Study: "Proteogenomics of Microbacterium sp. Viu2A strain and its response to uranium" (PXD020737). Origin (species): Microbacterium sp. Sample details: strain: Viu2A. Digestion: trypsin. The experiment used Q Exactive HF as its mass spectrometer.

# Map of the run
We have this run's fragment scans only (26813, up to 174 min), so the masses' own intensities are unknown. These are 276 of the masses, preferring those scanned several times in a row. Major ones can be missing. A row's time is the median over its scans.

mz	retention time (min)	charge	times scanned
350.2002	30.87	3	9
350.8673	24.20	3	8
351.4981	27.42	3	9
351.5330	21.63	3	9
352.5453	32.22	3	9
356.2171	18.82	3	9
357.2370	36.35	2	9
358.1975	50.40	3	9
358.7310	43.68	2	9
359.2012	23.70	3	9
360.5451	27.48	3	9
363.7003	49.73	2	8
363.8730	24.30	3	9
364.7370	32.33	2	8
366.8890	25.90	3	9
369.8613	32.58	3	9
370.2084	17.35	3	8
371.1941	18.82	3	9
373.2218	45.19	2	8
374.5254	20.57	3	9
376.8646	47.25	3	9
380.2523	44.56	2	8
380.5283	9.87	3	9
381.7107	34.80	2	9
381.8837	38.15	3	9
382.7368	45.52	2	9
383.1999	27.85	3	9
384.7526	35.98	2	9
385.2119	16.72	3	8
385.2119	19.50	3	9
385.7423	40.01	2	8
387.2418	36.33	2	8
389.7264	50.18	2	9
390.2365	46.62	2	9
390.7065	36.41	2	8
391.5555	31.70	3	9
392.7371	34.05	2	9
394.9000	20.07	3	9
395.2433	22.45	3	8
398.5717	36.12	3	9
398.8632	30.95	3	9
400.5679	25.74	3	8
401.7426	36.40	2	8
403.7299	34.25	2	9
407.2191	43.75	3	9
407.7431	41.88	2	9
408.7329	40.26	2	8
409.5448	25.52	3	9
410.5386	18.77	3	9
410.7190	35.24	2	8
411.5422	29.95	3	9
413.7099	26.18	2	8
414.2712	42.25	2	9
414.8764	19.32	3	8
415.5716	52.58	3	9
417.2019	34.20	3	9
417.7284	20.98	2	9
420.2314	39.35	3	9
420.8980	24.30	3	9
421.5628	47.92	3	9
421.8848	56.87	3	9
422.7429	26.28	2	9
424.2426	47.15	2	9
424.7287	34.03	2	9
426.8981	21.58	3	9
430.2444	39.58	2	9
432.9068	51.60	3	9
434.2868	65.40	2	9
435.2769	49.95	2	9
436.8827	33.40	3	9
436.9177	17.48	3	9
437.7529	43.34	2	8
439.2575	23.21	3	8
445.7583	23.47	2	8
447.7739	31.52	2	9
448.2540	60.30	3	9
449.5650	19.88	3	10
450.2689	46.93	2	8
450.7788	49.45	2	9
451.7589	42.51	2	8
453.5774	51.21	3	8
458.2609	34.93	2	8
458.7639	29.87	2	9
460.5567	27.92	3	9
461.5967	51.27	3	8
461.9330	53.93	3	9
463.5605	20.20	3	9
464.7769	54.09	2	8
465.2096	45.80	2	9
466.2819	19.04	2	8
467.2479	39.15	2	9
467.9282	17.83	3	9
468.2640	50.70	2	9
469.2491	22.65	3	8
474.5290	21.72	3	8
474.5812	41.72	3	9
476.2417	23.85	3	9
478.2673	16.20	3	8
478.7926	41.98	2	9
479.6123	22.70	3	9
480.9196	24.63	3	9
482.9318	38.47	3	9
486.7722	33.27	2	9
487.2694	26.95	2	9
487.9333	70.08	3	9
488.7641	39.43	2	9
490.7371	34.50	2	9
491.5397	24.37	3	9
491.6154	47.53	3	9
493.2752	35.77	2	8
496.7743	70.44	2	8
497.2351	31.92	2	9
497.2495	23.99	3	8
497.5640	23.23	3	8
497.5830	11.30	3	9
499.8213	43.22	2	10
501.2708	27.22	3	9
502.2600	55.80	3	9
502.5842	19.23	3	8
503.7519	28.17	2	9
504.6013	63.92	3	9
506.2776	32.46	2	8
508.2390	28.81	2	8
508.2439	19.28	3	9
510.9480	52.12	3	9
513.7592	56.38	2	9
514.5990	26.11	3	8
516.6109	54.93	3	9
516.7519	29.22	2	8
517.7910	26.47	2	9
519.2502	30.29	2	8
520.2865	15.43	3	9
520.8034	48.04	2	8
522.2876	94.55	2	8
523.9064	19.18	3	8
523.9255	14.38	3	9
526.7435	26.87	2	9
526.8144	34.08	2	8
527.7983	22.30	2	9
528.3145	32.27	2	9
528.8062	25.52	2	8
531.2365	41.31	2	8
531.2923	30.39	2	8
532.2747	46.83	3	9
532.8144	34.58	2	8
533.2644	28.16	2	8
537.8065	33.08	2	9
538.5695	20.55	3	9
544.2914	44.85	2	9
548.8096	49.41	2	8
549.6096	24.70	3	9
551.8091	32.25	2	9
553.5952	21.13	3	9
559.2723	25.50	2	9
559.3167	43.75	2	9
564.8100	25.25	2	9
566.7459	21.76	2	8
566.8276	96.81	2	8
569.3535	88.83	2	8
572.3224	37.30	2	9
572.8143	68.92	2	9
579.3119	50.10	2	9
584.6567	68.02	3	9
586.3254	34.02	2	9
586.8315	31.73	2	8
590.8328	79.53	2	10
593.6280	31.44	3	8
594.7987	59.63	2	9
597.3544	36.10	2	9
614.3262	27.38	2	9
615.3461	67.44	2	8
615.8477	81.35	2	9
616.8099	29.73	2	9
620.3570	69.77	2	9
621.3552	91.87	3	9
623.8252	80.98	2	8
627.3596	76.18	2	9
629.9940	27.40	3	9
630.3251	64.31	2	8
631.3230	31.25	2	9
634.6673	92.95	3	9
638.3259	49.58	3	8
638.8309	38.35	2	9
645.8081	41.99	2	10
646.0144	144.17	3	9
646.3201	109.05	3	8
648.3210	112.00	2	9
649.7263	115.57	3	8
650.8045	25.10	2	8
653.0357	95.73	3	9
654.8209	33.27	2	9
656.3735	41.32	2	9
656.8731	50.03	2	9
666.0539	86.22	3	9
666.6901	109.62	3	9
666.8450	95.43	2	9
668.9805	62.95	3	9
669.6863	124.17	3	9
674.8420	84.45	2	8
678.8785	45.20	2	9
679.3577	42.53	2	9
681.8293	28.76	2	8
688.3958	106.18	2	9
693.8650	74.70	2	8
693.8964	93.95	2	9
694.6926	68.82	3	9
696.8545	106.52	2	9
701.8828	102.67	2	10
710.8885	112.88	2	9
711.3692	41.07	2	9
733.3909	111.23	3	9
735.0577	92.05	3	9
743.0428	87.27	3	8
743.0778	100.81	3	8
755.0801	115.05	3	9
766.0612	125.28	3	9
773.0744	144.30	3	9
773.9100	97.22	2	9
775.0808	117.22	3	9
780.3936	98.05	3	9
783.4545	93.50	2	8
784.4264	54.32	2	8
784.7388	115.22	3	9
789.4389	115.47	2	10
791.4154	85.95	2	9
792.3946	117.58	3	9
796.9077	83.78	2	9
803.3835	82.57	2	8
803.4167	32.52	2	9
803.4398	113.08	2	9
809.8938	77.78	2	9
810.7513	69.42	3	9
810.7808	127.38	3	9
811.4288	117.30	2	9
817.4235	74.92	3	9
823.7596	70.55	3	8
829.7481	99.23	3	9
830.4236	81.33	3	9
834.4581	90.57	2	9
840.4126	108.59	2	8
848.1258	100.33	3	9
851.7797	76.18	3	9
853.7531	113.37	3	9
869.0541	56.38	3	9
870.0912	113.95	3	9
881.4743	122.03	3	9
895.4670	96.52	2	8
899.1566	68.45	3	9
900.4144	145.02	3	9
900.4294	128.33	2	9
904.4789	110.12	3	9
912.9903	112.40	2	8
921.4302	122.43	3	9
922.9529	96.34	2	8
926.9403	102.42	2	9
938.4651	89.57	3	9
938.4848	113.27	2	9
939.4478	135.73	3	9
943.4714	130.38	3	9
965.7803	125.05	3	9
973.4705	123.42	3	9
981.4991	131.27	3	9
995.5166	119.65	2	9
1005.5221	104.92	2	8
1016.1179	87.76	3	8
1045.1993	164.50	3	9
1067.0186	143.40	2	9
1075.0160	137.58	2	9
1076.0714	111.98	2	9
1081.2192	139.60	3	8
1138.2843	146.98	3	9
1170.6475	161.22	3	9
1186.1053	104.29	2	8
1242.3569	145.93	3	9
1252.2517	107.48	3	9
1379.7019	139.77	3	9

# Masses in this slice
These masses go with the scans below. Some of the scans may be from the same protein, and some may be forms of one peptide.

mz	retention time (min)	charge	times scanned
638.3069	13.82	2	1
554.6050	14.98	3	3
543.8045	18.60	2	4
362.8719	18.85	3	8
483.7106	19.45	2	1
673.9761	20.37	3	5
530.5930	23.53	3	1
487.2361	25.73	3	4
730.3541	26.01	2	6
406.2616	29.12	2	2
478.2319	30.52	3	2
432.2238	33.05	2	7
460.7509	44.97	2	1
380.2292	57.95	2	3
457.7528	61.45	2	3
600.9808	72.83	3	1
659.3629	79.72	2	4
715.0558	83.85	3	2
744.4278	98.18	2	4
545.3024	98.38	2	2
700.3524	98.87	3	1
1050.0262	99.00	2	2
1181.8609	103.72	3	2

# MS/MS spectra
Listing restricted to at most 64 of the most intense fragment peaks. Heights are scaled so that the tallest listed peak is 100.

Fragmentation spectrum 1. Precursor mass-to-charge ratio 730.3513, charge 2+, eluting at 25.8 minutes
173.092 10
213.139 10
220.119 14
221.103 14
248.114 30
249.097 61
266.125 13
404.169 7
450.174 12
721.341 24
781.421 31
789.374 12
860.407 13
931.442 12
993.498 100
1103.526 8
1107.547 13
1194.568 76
Leading candidate: QHSNPDASTIYAR, highly likely
Fragment assignments: y7 at 781.421, y9 at 993.498, y10 at 1107.547, y11 at 1194.568, b2 at 266.125, b2-H2O at 248.114, b2-NH3 at 249.097, b4-NH3 at 450.174, precursor-H2O^2+ at 721.341
Probably co-isolated: TASPTAAAAESPETR/2 at m/z 730.35, with b2 at 173.092, y7 at 789.374, y8 at 860.407, y9 at 931.442, y11 at 1103.526

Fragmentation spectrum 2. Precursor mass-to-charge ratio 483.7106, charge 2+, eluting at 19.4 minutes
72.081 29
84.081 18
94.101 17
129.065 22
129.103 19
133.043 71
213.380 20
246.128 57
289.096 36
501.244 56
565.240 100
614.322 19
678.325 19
Leading candidate: GAC(+57.02)IGEM(+15.99)GR, highly likely
Fragment assignments: y5 at 565.240, y6 at 678.325, b2 at 129.065, b3 at 289.096, y5-CH4SO at 501.244, y6-CH4SO at 614.322, immonium C(cam) at 133.043

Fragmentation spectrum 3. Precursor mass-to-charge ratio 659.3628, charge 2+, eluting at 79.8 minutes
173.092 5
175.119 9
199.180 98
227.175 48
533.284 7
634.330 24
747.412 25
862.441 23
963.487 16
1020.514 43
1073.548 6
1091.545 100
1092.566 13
Leading candidate: LLAGTDITWTAR, almost certain
Fragment assignments: y1 at 175.119, y4 at 533.284, y5 at 634.330, y6 at 747.412, y7 at 862.441, y8 at 963.487, y9 at 1020.514, y10 at 1091.545, b2 at 227.175, y10-H2O at 1073.548, a2 at 199.180, internal TA at 173.092

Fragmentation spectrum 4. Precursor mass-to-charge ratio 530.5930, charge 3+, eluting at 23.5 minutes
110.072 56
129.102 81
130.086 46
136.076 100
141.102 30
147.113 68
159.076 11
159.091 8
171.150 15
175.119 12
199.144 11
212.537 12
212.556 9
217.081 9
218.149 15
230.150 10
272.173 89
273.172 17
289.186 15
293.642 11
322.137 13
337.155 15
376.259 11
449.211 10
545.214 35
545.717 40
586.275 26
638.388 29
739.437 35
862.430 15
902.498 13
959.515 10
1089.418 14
Leading candidate: REYHSEGDDIVAAK, highly likely
Fragment assignments: y1 at 147.113, y2 at 218.149, y3 at 289.186, b3 at 449.211, b4 at 586.275, b4^2+ at 293.642, b5^2+ at 337.155, b9 at 1089.418, b9^2+ at 545.214, y1-H2O at 129.102, y1-NH3 at 130.086, internal SE at 217.081, immonium H at 110.072, immonium Y at 136.076, b9^2+ isotope at 545.717

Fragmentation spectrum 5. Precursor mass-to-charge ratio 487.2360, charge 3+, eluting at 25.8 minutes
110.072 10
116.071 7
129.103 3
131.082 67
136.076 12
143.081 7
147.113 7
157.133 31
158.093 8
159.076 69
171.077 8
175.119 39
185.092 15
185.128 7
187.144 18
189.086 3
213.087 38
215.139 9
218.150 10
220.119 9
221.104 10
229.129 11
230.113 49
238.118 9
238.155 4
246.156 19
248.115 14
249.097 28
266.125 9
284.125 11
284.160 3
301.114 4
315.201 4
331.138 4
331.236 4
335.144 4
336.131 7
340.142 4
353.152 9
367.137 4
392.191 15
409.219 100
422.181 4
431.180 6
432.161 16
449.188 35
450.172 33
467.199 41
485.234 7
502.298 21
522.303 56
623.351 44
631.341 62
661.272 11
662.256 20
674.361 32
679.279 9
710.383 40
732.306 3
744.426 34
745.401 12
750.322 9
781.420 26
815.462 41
Leading candidate: QHSNPDASTIYAR, almost certain
Fragment assignments: y1 at 175.119, y2 at 246.156, y3 at 409.219, y4 at 522.303, y5 at 623.351, y6 at 710.383, y7 at 781.420, b2 at 266.125, b4 at 467.199, b6 at 679.279, b6^2+ at 340.142, b7 at 750.322, y1-NH3 at 158.093, y2-NH3 at 229.129, y3-NH3 at 392.191, b2-H2O at 248.115, b2-NH3 at 249.097, b3-H2O at 335.144, b3-NH3 at 336.131, b4-H2O at 449.188, b4-NH3 at 450.172, b6-H2O at 661.272, b6-NH3 at 662.256, b6-H2O^2+ at 331.138, b7-H2O at 732.306, internal ST-H2O at 171.077, internal PD-CO at 185.092, internal TI-CO at 187.144, internal ST at 189.086, internal PD at 213.087, internal TI at 215.139, internal PDA at 284.125, immonium H at 110.072, immonium Y at 136.076
Probably co-isolated: SAAIEGNIAK/2 at m/z 487.27, with y1 at 147.113, b2 at 159.076, y2 at 218.150, b3 at 230.113, y3 at 331.236, y5 at 502.298, y6 at 631.341, y7 at 744.426, y8 at 815.462

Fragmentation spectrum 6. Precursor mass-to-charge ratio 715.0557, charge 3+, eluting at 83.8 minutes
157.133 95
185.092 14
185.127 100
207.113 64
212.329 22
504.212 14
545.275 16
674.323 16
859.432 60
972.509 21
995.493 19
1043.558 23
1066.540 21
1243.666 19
Leading candidate: ALVPDYQLSLAIGKEGQNAR, highly likely
Fragment assignments: y5 at 545.275, y6 at 674.323, y8 at 859.432, y9 at 972.509, y10 at 1043.558, y12 at 1243.666, b2 at 185.127, a2 at 157.133

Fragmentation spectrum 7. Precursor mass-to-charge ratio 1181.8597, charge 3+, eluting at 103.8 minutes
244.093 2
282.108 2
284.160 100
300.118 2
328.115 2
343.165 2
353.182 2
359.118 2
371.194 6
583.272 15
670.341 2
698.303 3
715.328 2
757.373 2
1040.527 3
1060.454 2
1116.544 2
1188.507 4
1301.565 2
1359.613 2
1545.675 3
Leading candidate: AALGGDETTEDQLDADNEAEEDTLKTLDPDSPPA, highly likely
Fragment assignments: y3 at 284.160, y4 at 371.194, y6 at 583.272, y7 at 698.303, y10 at 1040.527, b8 at 715.328, b11 at 1060.454, b12 at 1188.507, b13 at 1301.565, y4-H2O at 353.182, internal DQ at 244.093, internal PDS-H2O at 282.108, internal PDS at 300.118, internal DPD at 328.115, internal LGGD at 343.165, internal DNE at 359.118

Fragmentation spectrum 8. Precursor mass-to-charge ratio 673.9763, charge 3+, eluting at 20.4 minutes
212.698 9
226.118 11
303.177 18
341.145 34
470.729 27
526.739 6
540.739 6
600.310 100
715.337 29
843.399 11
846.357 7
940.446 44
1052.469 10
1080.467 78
Leading candidate: DENTERTPHPQDPAEGAR, highly likely
Fragment assignments: y3 at 303.177, y6 at 600.310, y7 at 715.337, y8 at 843.399, y9 at 940.446, y9^2+ at 470.729, b7 at 846.357, b9 at 1080.467, b9^2+ at 540.739, a9 at 1052.469, internal PQ at 226.118, internal PQD at 341.145

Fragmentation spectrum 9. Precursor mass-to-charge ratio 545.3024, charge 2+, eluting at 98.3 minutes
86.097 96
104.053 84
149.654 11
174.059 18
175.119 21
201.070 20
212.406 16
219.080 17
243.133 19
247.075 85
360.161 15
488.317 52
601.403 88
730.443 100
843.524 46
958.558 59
Leading candidate: MDIELSLLR, almost certain
Fragment assignments: y1 at 175.119, y4 at 488.317, y5 at 601.403, y6 at 730.443, y7 at 843.524, y8 at 958.558, b2 at 247.075, b3 at 360.161, a2 at 219.080, internal IE at 243.133, immonium L/I at 86.097, immonium M at 104.053

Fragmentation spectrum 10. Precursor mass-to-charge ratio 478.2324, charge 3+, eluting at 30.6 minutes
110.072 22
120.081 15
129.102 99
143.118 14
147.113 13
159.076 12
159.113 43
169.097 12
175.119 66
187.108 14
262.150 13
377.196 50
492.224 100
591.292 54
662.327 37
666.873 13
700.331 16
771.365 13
Leading candidate: GAKEAADGAAVDAMR, highly likely
Fragment assignments: y1 at 175.119, y3 at 377.196, y4 at 492.224, y5 at 591.292, y6 at 662.327, b8 at 700.331, b9 at 771.365, b3-H2O^2+ at 120.081

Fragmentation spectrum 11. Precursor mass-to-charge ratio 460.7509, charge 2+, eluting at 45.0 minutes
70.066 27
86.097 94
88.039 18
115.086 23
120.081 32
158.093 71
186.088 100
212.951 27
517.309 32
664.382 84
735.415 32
Leading candidate: NAAFAASLR, highly likely
Fragment assignments: y5 at 517.309, y6 at 664.382, y7 at 735.415, b2 at 186.088, a2 at 158.093, immonium L/I at 86.097, immonium F at 120.081

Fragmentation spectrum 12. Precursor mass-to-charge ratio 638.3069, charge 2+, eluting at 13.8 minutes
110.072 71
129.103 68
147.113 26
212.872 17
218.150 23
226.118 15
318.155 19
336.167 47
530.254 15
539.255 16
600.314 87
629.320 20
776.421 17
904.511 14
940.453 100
Against scan 8, this peptide measures about 744.31 Da lighter. The peaks in common include that scan's y6 and y9. Shifted by that mass: that scan's b9 to 336.167 (b3 here).
Leading candidate: TPHPQDPAEGAR, highly likely
Fragment assignments: y6 at 600.314, y9 at 940.453, y10^2+ at 539.255, b3 at 336.167, y10-H2O^2+ at 530.254, b3-H2O at 318.155, internal PQ at 226.118, immonium H at 110.072

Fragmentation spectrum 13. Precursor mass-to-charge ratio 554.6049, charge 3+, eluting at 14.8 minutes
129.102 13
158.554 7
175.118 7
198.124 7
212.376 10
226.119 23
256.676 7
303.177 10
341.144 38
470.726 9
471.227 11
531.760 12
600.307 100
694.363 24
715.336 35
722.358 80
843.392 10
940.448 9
Against scan 8, the neutral mass is about 358.11 Da lighter. The peaks in common include that scan's y3, y6, y7, y8, y9 and y9^2+. Shifted by that mass: scan 8's b9 to 722.358 (b6 here).
Leading candidate: TERTPHPQDPAEGAR, highly likely
Fragment assignments: y1 at 175.118, y3 at 303.177, y6 at 600.307, y7 at 715.336, y8 at 843.392, y9 at 940.448, y9^2+ at 470.726, b6 at 722.358, a6 at 694.363, internal PQ-CO at 198.124, internal PQ at 226.119, internal PQD at 341.144

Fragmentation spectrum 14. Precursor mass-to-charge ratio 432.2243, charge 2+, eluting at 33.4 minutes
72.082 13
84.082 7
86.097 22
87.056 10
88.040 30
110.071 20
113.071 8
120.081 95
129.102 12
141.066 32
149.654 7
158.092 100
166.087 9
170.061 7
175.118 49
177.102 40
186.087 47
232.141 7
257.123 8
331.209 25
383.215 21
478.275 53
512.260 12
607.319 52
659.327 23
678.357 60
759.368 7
Leading candidate: NAAEFGVR, almost certain
Fragment assignments: y1 at 175.118, y3 at 331.209, y4 at 478.275, y5 at 607.319, y6 at 678.357, b2 at 186.087, b3 at 257.123, a1 at 87.056, a2 at 158.092, immonium V at 72.082, immonium F at 120.081

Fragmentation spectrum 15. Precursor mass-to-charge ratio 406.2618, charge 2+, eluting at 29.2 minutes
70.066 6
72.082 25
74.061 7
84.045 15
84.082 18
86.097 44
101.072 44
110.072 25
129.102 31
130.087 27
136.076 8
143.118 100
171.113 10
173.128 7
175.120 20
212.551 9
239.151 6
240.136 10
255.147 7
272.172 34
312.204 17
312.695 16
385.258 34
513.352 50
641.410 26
Leading candidate: GLAGKPLR, highly likely
Fragment assignments: y1 at 175.120, y3 at 385.258, y4 at 513.352, y6 at 641.410, b2 at 171.113, y6-NH3^2+ at 312.695, a2 at 143.118, immonium P at 70.066, immonium K-NH3 at 84.082, immonium L/I at 86.097

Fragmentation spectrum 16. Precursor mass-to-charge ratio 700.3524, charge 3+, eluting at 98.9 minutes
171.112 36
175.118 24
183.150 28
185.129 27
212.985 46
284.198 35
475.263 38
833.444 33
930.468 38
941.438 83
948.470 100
Leading candidate: GPLC(+57.02)DIAVDPIDGTSLTAAGR, highly likely
Fragment assignments: y1 at 175.118, y5 at 475.263, y9 at 833.444, y10 at 948.470, b9 at 941.438, y10-H2O at 930.468, internal AV at 171.112, internal IA at 185.129, internal IAV at 284.198

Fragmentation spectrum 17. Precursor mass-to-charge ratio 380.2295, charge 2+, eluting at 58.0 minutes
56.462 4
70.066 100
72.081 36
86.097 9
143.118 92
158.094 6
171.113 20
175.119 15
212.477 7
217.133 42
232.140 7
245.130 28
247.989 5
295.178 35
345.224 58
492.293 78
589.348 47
Leading candidate: AVPFIGR, almost certain
Fragment assignments: y1 at 175.119, y2 at 232.140, y3 at 345.224, y4 at 492.293, y5 at 589.348, y5^2+ at 295.178, b2 at 171.113, y1-NH3 at 158.094, a2 at 143.118, internal PF-CO at 217.133, internal PF at 245.130, immonium P at 70.066, immonium V at 72.081, immonium L/I at 86.097

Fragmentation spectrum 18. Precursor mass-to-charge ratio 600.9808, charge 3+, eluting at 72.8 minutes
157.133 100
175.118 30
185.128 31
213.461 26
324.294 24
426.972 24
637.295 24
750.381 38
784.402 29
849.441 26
Leading candidate: VLDREGNPAVLADFER, highly likely
Fragment assignments: y1 at 175.118, y5 at 637.295, y6 at 750.381, y7 at 849.441, b7 at 784.402, internal LA-CO at 157.133, internal LA at 185.128

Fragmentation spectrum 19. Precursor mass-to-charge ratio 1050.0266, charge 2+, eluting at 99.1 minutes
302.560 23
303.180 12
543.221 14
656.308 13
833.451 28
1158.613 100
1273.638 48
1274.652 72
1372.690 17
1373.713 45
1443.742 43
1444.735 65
Leading candidate: GPLC(+57.02)DIAVDPIDGTSLTAAGR, highly likely
Fragment assignments: y3 at 303.180, y9 at 833.451, y12 at 1158.613, y13 at 1273.638, y14 at 1372.690, y15 at 1443.742, b5 at 543.221, b6 at 656.308, y15 isotope at 1444.735

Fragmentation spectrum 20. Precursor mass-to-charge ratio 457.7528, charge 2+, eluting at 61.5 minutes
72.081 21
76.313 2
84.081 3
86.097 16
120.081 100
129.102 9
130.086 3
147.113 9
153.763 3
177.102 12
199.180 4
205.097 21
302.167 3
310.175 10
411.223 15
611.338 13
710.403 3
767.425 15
Leading candidate: FGVSITYK, almost certain
Fragment assignments: y1 at 147.113, y2 at 310.175, y3 at 411.223, y5 at 611.338, y6 at 710.403, y7 at 767.425, b2 at 205.097, y1-H2O at 129.102, y1-NH3 at 130.086, a2 at 177.102, immonium V at 72.081, immonium K-NH3 at 84.081, immonium L/I at 86.097, immonium F at 120.081

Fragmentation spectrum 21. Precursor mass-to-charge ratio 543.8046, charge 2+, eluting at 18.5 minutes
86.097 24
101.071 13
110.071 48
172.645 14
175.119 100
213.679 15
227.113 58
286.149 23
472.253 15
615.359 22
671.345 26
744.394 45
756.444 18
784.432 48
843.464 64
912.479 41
Leading candidate: SRVEQAIQR, almost certain
Fragment assignments: y1 at 175.119, y5 at 615.359, y6 at 744.394, y7 at 843.464, b4 at 472.253, b6 at 671.345, b7 at 784.432, b8 at 912.479, y2-NH3 at 286.149, b2-NH3 at 227.113, immonium L/I at 86.097, immonium Q at 101.071

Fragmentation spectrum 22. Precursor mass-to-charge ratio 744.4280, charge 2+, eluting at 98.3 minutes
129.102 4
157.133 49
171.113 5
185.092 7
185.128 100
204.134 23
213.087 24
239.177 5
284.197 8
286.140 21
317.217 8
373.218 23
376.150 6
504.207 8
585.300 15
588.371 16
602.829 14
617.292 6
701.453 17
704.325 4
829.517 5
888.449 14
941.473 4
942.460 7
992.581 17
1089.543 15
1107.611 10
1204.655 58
Relative to scan 6, this peptide measures about 655.30 Da lighter. Recurring here: scan 6's b2. Moved by the same mass: that scan's y8 to 204.134 (y2 here), y12 to 588.371 (y6 here).
Leading candidate: ALVPDYQLSLAIGK, almost certain
Fragment assignments: y2 at 204.134, y3 at 317.217, y6 at 588.371, y7 at 701.453, y8 at 829.517, y9 at 992.581, y10 at 1107.611, y11 at 1204.655, y11^2+ at 602.829, b2 at 185.128, b3 at 284.197, y1-H2O at 129.102, a2 at 157.133, internal IG at 171.113, internal PD-CO at 185.092, internal PD at 213.087, internal PDY at 376.150, internal PDYQ at 504.207, internal PDYQL at 617.292, internal PDYQLS at 704.325

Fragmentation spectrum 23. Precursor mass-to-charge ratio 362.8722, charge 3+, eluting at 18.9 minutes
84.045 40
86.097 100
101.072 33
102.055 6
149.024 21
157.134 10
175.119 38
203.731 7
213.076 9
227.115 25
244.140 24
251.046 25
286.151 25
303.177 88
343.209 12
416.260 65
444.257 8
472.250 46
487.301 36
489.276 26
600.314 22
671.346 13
Same neutral mass as scan 21, in a different charge state and at about the same time. The peaks in common include scan 21's b4, b6 and y1.
Leading candidate: SRVEQAIQR, almost certain
Fragment assignments: y1 at 175.119, y2 at 303.177, y3 at 416.260, y4 at 487.301, b2 at 244.140, b3 at 343.209, b4 at 472.250, b5 at 600.314, b6 at 671.346, y2-NH3 at 286.151, b2-NH3 at 227.115, a4 at 444.257, immonium E-H2O at 84.045, immonium L/I at 86.097, immonium Q at 101.072, immonium E at 102.055

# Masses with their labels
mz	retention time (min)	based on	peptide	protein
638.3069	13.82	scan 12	TPHPQDPAEGAR	Uncharacterized protein (A0A4Y4B9H1)
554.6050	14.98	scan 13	TERTPHPQDPAEGAR	Uncharacterized protein (A0A4Y4B9H1)
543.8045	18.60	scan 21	SRVEQAIQR	trpA
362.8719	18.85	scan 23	SRVEQAIQR	trpA
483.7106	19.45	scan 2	GAC(+57.02)IGEM(+15.99)GR	nusA
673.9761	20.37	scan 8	DENTERTPHPQDPAEGAR	Uncharacterized protein (A0A4Y4B9H1)
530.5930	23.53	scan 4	REYHSEGDDIVAAK	tpiA
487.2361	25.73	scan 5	QHSNPDASTIYAR	Htaa domain-containing protein (A0AAD3X0I5)
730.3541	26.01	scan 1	QHSNPDASTIYAR	Htaa domain-containing protein (A0AAD3X0I5)
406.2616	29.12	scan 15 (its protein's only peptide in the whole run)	GLAGKPLR	Iron-sulfur cluster carrier protein (A0A4Y3QNR0) (rests on one peptide)
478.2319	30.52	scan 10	GAKEAADGAAVDAMR	glpX
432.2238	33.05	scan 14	NAAEFGVR	leuC
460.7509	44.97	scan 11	NAAFAASLR	Haloacid dehalogenase (A0A4Y4B1K2)
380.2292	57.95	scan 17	AVPFIGR	glpX
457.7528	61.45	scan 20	FGVSITYK	rfbA
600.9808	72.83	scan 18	VLDREGNPAVLADFER	SDR family NAD(P)-dependent oxidoreductase (A0ACD4B5D3)
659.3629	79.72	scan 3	LLAGTDITWTAR	Universal stress protein (A0ACD4B7J3)
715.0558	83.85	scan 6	ALVPDYQLSLAIGKEGQNAR	nusA
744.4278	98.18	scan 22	ALVPDYQLSLAIGK	nusA
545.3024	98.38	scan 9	MDIELSLLR	nusA
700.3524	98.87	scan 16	GPLC(+57.02)DIAVDPIDGTSLTAAGR	glpX
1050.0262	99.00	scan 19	GPLC(+57.02)DIAVDPIDGTSLTAAGR	glpX
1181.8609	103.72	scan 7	AALGGDETTEDQLDADNEAEEDTLKTLDPDSPPA	Uncharacterized protein (A0A4Y4B9H1)

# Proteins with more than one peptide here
- Scans 2, 6, 9 and 22: 4 peptides of Transcription termination/antitermination protein NusA (nusA, A0A4Y4B6R1, Microbacterium maritypicum). These scans cover residues 1-9, 230-238 and 289-308 of its 327 residues.
- Scans 7, 8, 12 and 13: 4 peptides of Uncharacterized protein (F6W70_01750, A0A4Y4B9H1, Microbacterium maritypicum). These scans cover residues 2-19 and 62-95 of its 95 residues.
- Scans 10, 16, 17 and 19: 3 peptides of Class II fructose-bisphosphatase (glpX, A0ACD4B3B9, Microbacterium maritypicum). These scans cover residues 32-53 and 89-109 of its 328 residues.